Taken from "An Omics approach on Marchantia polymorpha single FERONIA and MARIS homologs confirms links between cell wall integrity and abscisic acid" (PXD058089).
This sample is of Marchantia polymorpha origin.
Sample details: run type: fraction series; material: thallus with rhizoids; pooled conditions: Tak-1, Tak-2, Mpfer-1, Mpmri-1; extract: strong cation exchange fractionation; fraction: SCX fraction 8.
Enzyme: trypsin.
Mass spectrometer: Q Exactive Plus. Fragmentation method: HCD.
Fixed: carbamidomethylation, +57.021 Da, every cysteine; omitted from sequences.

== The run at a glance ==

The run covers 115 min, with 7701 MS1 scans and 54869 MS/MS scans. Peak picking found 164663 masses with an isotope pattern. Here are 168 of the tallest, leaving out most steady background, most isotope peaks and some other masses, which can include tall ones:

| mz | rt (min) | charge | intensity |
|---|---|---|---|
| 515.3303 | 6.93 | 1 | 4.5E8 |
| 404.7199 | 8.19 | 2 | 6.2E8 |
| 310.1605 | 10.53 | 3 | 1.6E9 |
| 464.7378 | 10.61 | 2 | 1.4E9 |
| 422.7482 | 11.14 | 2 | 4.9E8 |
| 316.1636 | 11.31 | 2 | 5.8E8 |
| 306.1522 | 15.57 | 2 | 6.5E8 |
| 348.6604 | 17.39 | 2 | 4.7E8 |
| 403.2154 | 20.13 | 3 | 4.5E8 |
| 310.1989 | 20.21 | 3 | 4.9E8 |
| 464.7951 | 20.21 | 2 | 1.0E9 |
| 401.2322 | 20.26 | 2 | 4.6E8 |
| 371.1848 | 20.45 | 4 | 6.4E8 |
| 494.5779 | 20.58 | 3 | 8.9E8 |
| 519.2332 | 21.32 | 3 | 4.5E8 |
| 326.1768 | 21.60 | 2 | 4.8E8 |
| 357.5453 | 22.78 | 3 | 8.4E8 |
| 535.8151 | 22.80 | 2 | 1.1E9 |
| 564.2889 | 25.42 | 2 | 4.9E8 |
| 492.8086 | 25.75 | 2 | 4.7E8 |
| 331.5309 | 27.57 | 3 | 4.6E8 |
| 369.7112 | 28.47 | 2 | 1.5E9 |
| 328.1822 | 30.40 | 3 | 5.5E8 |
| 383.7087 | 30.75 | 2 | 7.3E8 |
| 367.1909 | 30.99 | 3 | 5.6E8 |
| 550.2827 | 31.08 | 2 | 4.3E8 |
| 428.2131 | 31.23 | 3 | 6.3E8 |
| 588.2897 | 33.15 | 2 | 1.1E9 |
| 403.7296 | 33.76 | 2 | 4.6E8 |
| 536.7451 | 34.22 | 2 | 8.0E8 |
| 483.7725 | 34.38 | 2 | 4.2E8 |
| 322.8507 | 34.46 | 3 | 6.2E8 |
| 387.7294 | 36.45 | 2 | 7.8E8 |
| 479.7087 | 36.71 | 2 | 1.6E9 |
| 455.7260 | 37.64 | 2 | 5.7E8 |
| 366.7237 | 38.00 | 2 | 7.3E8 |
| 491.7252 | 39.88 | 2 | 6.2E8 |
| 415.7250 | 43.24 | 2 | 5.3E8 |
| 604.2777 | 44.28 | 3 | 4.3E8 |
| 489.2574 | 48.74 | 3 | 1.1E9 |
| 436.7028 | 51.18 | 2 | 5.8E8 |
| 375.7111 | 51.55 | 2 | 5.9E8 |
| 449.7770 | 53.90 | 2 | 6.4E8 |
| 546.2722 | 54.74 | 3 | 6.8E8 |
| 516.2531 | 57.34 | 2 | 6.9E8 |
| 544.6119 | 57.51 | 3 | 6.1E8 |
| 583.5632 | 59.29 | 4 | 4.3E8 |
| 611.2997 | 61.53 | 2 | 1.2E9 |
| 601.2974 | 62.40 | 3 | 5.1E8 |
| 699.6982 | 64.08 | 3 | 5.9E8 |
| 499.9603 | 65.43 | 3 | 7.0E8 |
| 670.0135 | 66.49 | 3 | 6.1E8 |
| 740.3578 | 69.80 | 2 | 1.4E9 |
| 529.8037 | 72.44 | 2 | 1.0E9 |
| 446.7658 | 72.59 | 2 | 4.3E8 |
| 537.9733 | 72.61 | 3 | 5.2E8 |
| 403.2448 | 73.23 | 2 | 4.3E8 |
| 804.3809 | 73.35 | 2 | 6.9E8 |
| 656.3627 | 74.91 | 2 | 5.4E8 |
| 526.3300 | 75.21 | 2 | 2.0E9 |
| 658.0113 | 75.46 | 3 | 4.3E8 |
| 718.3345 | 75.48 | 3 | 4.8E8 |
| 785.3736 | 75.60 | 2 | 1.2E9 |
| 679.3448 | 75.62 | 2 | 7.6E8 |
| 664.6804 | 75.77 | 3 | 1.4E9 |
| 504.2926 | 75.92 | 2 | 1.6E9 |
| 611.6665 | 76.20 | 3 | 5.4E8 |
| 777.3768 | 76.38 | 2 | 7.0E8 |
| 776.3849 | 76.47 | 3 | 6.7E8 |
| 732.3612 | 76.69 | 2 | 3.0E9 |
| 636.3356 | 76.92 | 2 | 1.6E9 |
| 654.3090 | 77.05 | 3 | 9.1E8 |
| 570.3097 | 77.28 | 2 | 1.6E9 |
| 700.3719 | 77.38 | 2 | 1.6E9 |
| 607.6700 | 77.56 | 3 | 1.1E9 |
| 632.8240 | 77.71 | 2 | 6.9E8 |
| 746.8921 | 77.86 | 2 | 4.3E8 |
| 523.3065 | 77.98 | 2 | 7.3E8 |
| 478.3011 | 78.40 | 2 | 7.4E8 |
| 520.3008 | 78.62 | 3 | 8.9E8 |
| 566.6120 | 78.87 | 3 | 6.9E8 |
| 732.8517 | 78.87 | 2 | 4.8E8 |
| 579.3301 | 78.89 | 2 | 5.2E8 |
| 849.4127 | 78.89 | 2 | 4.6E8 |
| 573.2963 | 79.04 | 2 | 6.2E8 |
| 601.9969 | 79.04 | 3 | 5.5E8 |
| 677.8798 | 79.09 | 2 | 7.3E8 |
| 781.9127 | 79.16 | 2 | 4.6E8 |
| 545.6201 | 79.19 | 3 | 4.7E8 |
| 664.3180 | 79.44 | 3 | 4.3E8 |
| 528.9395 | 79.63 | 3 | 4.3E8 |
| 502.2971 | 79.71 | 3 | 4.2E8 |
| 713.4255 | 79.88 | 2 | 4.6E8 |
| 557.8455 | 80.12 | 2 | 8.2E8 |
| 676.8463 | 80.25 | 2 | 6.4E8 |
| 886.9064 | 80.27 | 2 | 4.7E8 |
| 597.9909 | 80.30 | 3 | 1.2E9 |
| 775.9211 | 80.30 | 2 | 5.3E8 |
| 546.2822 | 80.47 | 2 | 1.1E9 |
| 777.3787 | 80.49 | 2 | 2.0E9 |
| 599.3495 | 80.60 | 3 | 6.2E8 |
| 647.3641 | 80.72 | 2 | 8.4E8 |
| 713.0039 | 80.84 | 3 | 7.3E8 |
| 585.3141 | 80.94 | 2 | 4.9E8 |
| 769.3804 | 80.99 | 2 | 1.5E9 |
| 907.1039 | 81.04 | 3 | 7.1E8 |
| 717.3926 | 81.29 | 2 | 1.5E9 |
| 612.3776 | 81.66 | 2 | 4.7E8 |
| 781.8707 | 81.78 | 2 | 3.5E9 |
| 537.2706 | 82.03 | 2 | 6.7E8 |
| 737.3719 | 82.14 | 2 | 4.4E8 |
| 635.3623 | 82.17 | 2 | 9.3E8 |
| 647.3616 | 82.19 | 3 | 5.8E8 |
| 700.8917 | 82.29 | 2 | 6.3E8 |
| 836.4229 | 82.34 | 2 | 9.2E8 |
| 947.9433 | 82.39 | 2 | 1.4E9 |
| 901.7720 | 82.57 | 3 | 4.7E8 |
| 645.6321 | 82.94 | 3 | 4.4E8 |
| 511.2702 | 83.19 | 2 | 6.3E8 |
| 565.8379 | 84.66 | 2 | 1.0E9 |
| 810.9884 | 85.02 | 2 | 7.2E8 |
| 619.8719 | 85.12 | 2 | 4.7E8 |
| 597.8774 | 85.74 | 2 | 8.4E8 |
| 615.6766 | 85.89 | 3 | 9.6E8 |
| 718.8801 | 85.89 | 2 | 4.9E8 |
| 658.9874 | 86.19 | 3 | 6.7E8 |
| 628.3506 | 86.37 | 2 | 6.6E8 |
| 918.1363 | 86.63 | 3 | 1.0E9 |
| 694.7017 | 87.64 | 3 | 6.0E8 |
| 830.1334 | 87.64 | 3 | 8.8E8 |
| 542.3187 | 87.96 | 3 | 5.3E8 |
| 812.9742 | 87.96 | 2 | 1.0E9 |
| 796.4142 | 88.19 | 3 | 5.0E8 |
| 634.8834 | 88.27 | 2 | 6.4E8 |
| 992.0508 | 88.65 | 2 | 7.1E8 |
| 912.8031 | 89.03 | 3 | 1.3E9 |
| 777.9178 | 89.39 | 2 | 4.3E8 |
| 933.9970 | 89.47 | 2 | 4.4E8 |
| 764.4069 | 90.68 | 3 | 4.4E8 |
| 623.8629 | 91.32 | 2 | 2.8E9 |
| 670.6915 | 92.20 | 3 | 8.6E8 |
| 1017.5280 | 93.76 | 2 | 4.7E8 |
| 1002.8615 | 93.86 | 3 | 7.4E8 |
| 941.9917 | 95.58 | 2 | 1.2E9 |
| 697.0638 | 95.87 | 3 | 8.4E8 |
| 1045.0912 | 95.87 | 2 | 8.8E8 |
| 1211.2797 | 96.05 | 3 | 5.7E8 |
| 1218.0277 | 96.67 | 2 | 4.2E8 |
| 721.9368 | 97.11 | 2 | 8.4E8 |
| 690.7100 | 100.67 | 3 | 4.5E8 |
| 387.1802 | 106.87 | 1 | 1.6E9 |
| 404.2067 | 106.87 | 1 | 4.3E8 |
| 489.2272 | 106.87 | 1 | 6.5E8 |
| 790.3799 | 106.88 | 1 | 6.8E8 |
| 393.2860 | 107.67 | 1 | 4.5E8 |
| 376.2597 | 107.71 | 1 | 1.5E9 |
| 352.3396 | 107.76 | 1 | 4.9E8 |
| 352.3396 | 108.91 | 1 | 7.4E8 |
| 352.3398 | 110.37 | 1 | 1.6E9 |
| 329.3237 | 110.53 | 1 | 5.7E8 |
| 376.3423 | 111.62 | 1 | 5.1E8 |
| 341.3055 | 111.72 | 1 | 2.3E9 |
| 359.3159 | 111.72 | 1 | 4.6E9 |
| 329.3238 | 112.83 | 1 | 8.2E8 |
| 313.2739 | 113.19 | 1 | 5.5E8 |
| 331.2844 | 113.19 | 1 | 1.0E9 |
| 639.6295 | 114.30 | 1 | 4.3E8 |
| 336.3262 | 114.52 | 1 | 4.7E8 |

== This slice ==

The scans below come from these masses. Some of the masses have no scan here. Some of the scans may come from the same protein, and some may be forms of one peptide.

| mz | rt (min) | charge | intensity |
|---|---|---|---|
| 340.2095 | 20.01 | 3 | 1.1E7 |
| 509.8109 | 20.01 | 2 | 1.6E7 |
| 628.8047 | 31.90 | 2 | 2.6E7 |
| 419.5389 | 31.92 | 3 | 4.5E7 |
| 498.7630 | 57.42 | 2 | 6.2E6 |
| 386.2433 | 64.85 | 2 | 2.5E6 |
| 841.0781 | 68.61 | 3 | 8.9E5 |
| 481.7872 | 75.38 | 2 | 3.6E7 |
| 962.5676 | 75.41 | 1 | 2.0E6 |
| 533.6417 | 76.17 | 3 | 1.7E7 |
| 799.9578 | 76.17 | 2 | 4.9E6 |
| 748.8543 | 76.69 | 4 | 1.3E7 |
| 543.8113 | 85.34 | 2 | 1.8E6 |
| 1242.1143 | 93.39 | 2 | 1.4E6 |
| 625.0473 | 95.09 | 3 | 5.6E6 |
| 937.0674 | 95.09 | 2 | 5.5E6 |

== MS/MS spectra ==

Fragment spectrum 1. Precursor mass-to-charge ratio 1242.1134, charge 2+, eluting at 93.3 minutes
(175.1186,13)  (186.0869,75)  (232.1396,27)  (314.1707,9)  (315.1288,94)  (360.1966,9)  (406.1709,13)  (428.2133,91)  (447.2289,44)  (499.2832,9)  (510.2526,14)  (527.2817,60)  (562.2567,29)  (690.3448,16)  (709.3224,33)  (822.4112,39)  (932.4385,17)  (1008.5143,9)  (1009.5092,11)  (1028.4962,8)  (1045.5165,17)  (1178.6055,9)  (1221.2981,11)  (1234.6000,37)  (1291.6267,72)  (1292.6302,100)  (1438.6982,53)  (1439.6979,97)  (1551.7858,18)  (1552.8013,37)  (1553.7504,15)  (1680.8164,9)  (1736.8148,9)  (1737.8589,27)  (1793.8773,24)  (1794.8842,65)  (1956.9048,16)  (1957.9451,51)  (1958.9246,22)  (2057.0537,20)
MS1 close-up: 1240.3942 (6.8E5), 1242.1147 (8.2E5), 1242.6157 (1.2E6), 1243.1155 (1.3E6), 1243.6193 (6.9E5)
Interpreted peaks: y1 (175.12), b2 (186.09), y2 (232.14), int. AEI (314.17), b3 (315.13), y3 (360.20), int. YGGQ (406.17), b4 (428.21), y4 (447.23), a5 (499.28), b5-NH3 (510.25), b5 (527.28), y5 (562.26), b6 (690.34), y6 (709.32), y7 (822.41), b9 (932.44), y9 (1008.51), y9 M+1 (1009.51), y19++ (1028.50), b10 (1045.52), y11 (1234.60), y12 (1291.63), y12 M+1 (1292.63), y13 (1438.70), y14 (1551.79), y17 (1793.88)
Best hit: NAEIVYGGQIFGPESVLFDSQGR
Confidence: high
Alternative assignments: none found

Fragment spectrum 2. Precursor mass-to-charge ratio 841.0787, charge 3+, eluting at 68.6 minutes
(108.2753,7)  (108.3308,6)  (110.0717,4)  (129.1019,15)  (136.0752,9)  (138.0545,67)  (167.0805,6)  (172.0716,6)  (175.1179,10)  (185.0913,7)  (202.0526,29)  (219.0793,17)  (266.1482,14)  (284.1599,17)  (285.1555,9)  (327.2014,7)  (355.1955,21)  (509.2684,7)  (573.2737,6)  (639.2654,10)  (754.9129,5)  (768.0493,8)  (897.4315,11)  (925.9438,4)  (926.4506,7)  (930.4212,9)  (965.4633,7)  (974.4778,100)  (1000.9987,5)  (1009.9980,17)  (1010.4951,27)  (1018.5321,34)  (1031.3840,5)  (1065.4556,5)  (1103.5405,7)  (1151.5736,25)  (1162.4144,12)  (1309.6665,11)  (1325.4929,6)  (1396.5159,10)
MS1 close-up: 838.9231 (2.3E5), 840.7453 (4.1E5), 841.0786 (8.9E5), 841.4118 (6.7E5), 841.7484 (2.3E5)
Interpreted peaks: Y immonium (136.08), int. PS-H2O (167.08), y1 (175.12), int. PS (185.09), b2 (219.08), int. PSV-H2O (266.15), int. PSV (284.16), int. PSVA (355.20), b6-CH4SO (509.27), b6 (573.27), y24+++ (768.05), y18++ (897.43), y19++ (925.94), y19++ M+1 (926.45), y20-H2O++ (965.46), y20++ (974.48), y21-H2O++ (1001.00), y21++ (1010.00), y21++ M+1 (1010.50), y10 (1018.53), y24++ (1151.57), y12 (1309.67)
Best hit: AM[+15.9949]PSVAPGPGASGDYKPATGGAIFER at M+1
Confidence: fairly high
Alternative assignments: none found

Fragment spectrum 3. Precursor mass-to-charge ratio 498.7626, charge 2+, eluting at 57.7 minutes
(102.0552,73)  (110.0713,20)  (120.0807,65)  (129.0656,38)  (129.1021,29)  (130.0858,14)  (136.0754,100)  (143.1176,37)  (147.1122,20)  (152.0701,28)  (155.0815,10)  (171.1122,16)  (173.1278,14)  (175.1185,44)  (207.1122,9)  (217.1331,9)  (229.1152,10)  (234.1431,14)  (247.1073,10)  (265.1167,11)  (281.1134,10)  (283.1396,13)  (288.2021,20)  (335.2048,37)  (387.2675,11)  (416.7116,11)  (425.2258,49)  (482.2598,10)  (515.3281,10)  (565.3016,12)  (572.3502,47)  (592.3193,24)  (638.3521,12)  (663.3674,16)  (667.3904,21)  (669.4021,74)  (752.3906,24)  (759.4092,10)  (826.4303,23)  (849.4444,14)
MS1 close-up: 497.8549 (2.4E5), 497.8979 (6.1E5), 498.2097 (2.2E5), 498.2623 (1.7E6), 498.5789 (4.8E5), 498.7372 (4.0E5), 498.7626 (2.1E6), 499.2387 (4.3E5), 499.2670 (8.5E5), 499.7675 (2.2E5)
Interpreted peaks: F immonium (120.08), y1-H2O (129.10), y1-NH3 (130.09), y1 (147.11), a2 (217.13), y2 (234.14), y8-NH3++ (416.71), y8++ (425.23), y4 (482.26), y6 (638.35), y7 (752.39), y8 (849.44)
Best hit: FPNGVTFSK
Confidence: fairly high
Alternative assignments: none found

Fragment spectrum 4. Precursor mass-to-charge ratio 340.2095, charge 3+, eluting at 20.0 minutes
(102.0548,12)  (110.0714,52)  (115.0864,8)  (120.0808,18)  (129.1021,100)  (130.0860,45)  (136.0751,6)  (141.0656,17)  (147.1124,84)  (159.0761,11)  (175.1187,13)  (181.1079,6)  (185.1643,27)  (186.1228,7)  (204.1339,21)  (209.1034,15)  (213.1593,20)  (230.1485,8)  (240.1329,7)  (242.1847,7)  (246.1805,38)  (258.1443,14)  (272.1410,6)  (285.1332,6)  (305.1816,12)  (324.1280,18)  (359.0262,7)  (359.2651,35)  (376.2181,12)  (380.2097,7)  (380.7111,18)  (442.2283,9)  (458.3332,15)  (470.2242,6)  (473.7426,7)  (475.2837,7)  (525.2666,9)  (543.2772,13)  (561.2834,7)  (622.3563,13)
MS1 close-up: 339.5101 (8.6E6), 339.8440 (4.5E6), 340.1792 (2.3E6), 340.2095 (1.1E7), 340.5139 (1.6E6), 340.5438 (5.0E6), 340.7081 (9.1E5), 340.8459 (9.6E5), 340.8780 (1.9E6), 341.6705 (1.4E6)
Interpreted peaks: E immonium (102.05), y1-H2O (129.10), y1-NH3 (130.09), y1 (147.11), b2 (230.15), y2 (246.18), b5-H2O++ (272.14), y3 (359.27), b4-H2O (442.23), y4 (458.33), b5-H2O (543.28), b5 (561.28)
Best hit: TKETTVLVK
Confidence: high
Alternative assignments: none found

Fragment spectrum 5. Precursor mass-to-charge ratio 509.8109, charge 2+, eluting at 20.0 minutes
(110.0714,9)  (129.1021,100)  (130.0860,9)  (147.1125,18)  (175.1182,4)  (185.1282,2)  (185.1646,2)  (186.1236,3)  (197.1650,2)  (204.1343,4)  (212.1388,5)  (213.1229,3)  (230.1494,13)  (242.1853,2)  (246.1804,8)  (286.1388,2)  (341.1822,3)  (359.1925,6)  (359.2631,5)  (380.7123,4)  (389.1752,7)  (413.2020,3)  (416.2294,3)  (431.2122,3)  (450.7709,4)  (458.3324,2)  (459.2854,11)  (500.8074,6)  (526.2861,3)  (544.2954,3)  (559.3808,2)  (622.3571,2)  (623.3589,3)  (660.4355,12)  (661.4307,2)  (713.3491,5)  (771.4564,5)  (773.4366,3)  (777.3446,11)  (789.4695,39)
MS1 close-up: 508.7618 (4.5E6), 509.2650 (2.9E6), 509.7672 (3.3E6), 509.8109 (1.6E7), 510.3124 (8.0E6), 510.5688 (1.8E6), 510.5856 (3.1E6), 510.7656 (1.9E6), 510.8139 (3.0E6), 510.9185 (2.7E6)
The same neutral mass as scan 4, in a different charge state and at about the same time. The peaks in common include scan 4's b2, y1, y2, y3 and y4.
Interpreted peaks: y1-H2O (129.10), y1-NH3 (130.09), y1 (147.11), b2-H2O (212.14), b2-NH3 (213.12), b2 (230.15), y2 (246.18), b3-H2O (341.18), b3 (359.19), y3 (359.26), int. ETTV (431.21), y8-NH3++ (450.77), y4 (458.33), y8++ (459.29), prec-H2O++ (500.81), y5 (559.38), y7-H2O (771.46), b7 (773.44), y7 (789.47)
Best hit: TKETTVLVK
Confidence: high
Alternative assignments: none found

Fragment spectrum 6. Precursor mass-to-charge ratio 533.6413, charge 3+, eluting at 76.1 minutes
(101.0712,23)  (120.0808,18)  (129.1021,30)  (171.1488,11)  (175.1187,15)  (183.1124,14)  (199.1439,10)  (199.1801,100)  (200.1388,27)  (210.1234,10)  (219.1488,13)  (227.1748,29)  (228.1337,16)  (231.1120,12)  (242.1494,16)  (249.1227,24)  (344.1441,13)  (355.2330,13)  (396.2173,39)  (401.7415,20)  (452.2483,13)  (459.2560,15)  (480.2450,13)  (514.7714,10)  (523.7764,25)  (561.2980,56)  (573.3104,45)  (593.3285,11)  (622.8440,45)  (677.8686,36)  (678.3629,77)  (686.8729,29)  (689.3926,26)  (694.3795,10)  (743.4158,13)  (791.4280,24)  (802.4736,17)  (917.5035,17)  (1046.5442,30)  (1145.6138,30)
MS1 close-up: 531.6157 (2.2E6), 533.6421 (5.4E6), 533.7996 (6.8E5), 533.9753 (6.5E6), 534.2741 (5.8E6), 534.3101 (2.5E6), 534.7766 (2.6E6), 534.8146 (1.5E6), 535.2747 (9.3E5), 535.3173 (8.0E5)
Interpreted peaks: Q immonium (101.07), int. VV-CO (171.15), y1 (175.12), int. VV (199.14), a2 (199.18), int. QV-CO (200.14), b2 (227.17), int. QV (228.13), int. LQ (242.15), int. VED (344.14), b3 (355.23), y7++ (401.74), y8++ (459.26), y9-H2O++ (514.77), y9++ (523.78), y5 (561.30), y10++ (573.31), y11++ (622.84), y12-H2O++ (677.87), y12-NH3++ (678.36), y12++ (686.87), y6 (689.39), y13++ (743.42), y7 (802.47), y8 (917.50), y9 (1046.54), y10 (1145.61)
Best hit: LLQVVEDLKGETVR
Confidence: high
Alternative assignments: none found

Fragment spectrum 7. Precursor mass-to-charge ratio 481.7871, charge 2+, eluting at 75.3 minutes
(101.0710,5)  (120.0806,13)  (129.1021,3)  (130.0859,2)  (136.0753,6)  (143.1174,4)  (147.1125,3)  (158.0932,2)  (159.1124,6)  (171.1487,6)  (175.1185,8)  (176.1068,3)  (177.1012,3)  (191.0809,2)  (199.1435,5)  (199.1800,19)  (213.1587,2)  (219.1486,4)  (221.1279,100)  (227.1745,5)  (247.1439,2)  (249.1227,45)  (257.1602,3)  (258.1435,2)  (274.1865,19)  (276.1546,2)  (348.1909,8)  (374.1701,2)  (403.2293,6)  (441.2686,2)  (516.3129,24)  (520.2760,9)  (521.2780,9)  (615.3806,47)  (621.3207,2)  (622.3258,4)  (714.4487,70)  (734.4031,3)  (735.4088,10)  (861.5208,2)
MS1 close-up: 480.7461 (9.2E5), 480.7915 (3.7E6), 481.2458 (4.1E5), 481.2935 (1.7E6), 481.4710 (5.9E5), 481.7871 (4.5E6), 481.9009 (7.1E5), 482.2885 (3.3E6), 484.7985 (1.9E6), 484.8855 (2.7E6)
Interpreted peaks: F immonium (120.08), y1-NH3 (158.09), int. VV-CO (171.15), y1 (175.12), int. VV (199.14), int. VL (213.16), int. FV-CO (219.15), a2 (221.13), int. FV (247.14), b2 (249.12), y2-NH3 (257.16), y2 (274.19), b3 (348.19), y3 (403.23), int. VVLE (441.27), y4 (516.31), y5 (615.38), y6 (714.45), y7 (861.52)
Best hit: TFVVLEVR
Confidence: high
Alternative assignments: none found

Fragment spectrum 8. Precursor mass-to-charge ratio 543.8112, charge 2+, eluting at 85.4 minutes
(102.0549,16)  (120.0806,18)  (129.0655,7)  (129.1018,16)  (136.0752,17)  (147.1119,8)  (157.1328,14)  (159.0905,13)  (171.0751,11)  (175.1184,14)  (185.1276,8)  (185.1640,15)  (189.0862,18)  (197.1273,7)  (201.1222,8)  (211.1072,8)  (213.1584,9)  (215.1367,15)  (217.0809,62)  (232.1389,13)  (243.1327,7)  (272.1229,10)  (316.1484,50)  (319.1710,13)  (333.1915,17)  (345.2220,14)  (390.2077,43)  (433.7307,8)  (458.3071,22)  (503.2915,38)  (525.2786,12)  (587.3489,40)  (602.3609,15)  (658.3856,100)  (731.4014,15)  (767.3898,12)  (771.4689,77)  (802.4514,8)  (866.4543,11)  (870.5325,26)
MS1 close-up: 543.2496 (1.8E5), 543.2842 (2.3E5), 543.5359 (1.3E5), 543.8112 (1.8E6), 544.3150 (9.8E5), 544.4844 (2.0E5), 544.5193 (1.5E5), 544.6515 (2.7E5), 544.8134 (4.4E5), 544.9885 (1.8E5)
Interpreted peaks: E immonium (102.05), int. LA-CO (157.13), y1 (175.12), int. LA (185.13), int. VL-CO (185.16), a2 (189.09), int. VL (213.16), b2 (217.08), y2 (232.14), b3 (316.15), y3 (345.22), y4 (458.31), y5 (587.35), y6 (658.39), y7 (771.47), y8 (870.53)
Best hit: TDVLAEIIGR
Confidence: high
Alternative assignments: none found
Likely interfering peptide: ELEGKDILEVLASGR, charge 3, m/z 543.63; its peaks: b2 (243.13), y3 (319.17), y4 (390.21), y5 (503.29), y6 (602.36), y7 (731.40)

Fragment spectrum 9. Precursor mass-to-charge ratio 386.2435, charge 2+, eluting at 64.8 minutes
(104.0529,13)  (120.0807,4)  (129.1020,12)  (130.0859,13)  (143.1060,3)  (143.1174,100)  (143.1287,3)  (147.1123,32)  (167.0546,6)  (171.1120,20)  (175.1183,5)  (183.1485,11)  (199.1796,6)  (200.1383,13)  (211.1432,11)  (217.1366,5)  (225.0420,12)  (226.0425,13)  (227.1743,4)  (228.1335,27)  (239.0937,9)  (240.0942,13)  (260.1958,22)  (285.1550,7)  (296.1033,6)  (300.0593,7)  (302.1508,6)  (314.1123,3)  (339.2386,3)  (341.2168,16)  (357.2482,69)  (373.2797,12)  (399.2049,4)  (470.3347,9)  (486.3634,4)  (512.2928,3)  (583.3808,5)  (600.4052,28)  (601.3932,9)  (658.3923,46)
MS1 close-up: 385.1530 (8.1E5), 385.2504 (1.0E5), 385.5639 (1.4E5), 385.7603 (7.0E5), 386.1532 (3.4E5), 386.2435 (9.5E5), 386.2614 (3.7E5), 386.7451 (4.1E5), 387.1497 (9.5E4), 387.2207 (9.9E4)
Interpreted peaks: M immonium (104.05), y1-H2O (129.10), y1-NH3 (130.09), a2 (143.12), y1 (147.11), b2 (171.11), int. IP-CO (183.15), int. IP (211.14), y2 (260.20), b3 (302.15), y3-H2O (339.24), y3 (357.25), int. GMIP (399.20), y4 (470.33), b5 (512.29), y6 (658.39)
Best hit: LGMIPIK
Confidence: high
Alternative assignments: none found

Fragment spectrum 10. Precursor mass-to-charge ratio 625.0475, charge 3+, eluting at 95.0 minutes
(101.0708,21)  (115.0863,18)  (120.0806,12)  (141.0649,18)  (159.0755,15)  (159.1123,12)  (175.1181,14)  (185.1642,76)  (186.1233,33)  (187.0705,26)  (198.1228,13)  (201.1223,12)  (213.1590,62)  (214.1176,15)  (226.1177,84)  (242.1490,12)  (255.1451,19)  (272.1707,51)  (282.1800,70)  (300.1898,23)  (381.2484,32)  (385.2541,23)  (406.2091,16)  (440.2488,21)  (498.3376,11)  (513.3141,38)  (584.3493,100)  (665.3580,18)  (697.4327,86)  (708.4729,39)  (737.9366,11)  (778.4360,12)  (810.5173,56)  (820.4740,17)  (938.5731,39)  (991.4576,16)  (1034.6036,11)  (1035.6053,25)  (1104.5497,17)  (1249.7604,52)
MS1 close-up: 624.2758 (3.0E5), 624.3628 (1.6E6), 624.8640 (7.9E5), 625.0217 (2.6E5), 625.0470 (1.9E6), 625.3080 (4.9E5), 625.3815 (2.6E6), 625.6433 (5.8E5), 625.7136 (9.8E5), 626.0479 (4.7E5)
Interpreted peaks: Q immonium (101.07), y1 (175.12), a2 (185.16), int. PQ-CO (198.12), int. LS (201.12), b2 (213.16), int. PQ (226.12), int. LQ (242.15), y2-NH3 (255.15), y2 (272.17), b3-H2O (282.18), b3 (300.19), b4-H2O (381.25), y3 (385.25), int. QPTL (440.25), y4 (513.31), y5 (584.35), int. PQPTLQ (665.36), y6 (697.43), y13++ (737.94), y7 (810.52), y8 (938.57), y11 (1249.76)
Best hit: VLSVPQPTLQLLAQIPR
Confidence: high
Alternative assignments: none found

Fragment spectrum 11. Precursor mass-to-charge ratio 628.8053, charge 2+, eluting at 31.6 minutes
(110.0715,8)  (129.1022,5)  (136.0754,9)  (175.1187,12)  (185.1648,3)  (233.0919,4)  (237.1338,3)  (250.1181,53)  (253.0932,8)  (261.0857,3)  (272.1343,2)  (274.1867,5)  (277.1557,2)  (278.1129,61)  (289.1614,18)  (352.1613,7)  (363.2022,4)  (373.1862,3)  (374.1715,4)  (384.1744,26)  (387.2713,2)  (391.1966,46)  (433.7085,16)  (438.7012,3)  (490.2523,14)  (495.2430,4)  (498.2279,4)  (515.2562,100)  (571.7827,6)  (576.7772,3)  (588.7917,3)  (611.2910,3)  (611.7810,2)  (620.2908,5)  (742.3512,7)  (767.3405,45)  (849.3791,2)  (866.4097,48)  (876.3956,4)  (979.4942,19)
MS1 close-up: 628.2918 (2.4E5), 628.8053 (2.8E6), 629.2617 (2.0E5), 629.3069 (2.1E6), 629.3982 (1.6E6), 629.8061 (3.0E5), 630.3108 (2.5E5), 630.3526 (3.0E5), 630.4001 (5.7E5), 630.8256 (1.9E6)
Interpreted peaks: H immonium (110.07), Y immonium (136.08), y1 (175.12), int. VH (237.13), a2 (250.12), int. HD (253.09), b2-NH3 (261.09), y2-NH3 (272.13), int. YI (277.16), b2 (278.11), y2 (289.16), int. VHD (352.16), a3 (363.20), b3-H2O (373.19), b3-NH3 (374.17), y6++ (384.17), b3 (391.20), y7++ (433.71), y8++ (490.25), y4-NH3 (498.23), y4 (515.26), y9++ (571.78), prec-NH3++ (620.29), b6 (742.35), y6 (767.34), y7-NH3 (849.38), y7 (866.41), y8 (979.49)
Best hit: NYIVHDPENR
Confidence: high
Alternative assignments: none found

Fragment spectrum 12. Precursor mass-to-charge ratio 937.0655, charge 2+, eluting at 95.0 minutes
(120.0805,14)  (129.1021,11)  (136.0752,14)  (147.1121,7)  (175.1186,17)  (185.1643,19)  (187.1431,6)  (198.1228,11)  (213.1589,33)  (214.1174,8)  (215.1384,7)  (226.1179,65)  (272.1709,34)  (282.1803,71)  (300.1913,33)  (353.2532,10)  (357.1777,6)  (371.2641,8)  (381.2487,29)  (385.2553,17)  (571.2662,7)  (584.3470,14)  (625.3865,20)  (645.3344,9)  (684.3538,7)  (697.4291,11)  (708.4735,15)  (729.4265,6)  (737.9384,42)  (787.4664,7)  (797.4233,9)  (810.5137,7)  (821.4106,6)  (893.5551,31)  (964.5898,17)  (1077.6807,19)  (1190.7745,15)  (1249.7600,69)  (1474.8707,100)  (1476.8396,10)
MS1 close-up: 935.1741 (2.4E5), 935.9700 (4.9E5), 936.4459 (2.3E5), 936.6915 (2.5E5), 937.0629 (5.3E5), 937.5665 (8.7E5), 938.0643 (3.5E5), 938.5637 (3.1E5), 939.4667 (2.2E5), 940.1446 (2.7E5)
Same neutral mass as scan 10, in a different charge state and at about the same time. Recurring here: that scan's y1, y2, y3, y5, y6, y7, y11 and y13++.
Interpreted peaks: y1 (175.12), a2 (185.16), int. TL-CO (187.14), int. PQ-CO (198.12), b2 (213.16), int. TL (215.14), int. PQ (226.12), y2 (272.17), b3-H2O (282.18), b3 (300.19), b4-H2O (381.25), y3 (385.26), y5 (584.35), y11++ (625.39), y6 (697.43), y13-NH3++ (729.43), y13++ (737.94), y14++ (787.47), y7 (810.51), y11 (1249.76), y13 (1474.87)
Best hit: VLSVPQPTLQLLAQIPR
Confidence: high
Alternative assignments: none found

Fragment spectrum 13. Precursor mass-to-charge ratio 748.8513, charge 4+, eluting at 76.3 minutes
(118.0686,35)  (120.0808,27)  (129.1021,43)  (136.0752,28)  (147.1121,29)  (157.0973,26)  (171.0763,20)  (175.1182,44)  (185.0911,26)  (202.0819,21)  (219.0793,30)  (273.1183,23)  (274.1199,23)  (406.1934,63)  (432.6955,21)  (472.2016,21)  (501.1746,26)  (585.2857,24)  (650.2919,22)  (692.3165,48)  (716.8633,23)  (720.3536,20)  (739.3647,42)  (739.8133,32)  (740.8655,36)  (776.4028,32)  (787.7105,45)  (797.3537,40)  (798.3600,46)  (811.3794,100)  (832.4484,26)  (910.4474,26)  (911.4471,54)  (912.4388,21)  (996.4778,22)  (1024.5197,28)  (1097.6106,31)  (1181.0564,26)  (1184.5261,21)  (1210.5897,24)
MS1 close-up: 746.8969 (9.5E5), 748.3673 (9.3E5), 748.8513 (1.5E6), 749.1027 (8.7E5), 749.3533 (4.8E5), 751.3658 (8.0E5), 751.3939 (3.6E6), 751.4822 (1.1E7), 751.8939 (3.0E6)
Interpreted peaks: no ion series assigned
Best hit: no reliable match

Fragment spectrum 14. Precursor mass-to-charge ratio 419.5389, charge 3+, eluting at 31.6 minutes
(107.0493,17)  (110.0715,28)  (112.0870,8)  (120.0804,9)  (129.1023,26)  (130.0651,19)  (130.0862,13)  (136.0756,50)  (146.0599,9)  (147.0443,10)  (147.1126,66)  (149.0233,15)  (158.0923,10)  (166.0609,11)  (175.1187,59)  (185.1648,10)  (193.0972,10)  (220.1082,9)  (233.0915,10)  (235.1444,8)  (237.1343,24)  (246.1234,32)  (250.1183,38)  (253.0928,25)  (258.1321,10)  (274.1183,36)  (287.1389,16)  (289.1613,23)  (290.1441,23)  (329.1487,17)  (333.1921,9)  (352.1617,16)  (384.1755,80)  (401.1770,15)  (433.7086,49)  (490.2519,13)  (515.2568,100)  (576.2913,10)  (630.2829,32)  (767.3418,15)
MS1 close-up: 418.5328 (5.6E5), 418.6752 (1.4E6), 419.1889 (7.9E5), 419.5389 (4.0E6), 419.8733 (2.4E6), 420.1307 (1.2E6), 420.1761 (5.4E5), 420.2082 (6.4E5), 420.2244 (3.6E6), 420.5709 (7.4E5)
Same neutral mass as scan 11, in a different charge state and at about the same time. Shared peaks include scan 11's y1, y2, y4, y6, y6++, y7++ and y8++.
Interpreted peaks: H immonium (110.07), R-NH3 immonium (112.09), Y immonium (136.08), y1-NH3 (158.09), y1 (175.12), int. VH (237.13), a2 (250.12), int. HD (253.09), y4++ (258.13), y2 (289.16), int. VHD (352.16), y6++ (384.18), y3-NH3 (401.18), y7++ (433.71), y8++ (490.25), y4 (515.26), y5 (630.28), y6 (767.34)
Best hit: NYIVHDPENR
Confidence: high
Alternative assignments: none found

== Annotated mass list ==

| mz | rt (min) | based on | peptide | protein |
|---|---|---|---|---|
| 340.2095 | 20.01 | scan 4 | TKETTVLVK | Strictosidine synthase conserved region domain-containing protein (A0A176WIK1) |
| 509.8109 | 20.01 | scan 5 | TKETTVLVK | Strictosidine synthase conserved region domain-containing protein (A0A176WIK1) |
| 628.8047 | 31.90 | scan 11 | NYIVHDPENR | Small ribosomal subunit protein uS17c (A0A176W5W3) |
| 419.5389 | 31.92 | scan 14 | NYIVHDPENR | Small ribosomal subunit protein uS17c (A0A176W5W3) |
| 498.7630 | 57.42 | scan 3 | FPNGVTFSK | Strictosidine synthase conserved region domain-containing protein (A0A176WIK1) |
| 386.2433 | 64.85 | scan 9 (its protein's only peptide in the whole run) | LGMIPIK | DNA-directed RNA polymerase RpoA/D/Rpb3-type domain-containing protein (A0A176W8U0) (rests on one peptide) |
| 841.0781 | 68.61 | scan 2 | AM[+15.9949]PSVAPGPGASGDYKPATGGAIFER at M+1 | Uncharacterized protein (A0A176VW06) |
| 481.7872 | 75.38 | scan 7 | TFVVLEVR | Small ribosomal subunit protein uS17c (A0A176W5W3) |
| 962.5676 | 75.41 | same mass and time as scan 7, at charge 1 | TFVVLEVR | Small ribosomal subunit protein uS17c (A0A176W5W3) |
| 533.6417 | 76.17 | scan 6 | LLQVVEDLKGETVR | Strictosidine synthase conserved region domain-containing protein (A0A176WIK1) |
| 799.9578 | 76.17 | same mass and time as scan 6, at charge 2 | LLQVVEDLKGETVR | Strictosidine synthase conserved region domain-containing protein (A0A176WIK1) |
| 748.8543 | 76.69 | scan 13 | not assigned | - |
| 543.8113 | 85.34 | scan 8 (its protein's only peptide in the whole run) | TDVLAEIIGR | Phosphosulfolactate synthase (A0A176W3B5) (rests on one peptide) |
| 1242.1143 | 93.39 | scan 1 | NAEIVYGGQIFGPESVLFDSQGR | Strictosidine synthase conserved region domain-containing protein (A0A176WIK1) |
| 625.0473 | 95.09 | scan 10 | VLSVPQPTLQLLAQIPR | Strictosidine synthase conserved region domain-containing protein (A0A176WIK1) |
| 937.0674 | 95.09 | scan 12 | VLSVPQPTLQLLAQIPR | Strictosidine synthase conserved region domain-containing protein (A0A176WIK1) |

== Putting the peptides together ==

- Scans 1, 3, 4, 5, 6, 10 and 12: 5 peptides of Strictosidine synthase conserved region domain-containing protein (AXG93_2772s1150, A0A176WIK1). These scans cover residues 135-151, 159-181, 325-333, 337-345 and 450-463 of its 491 residues.
- Scans 7, 11 and 14: 2 peptides of Small ribosomal subunit protein uS17c (AXG93_115s1400, A0A176W5W3). These scans cover residues 168-177 and 197-204 of its 227 residues.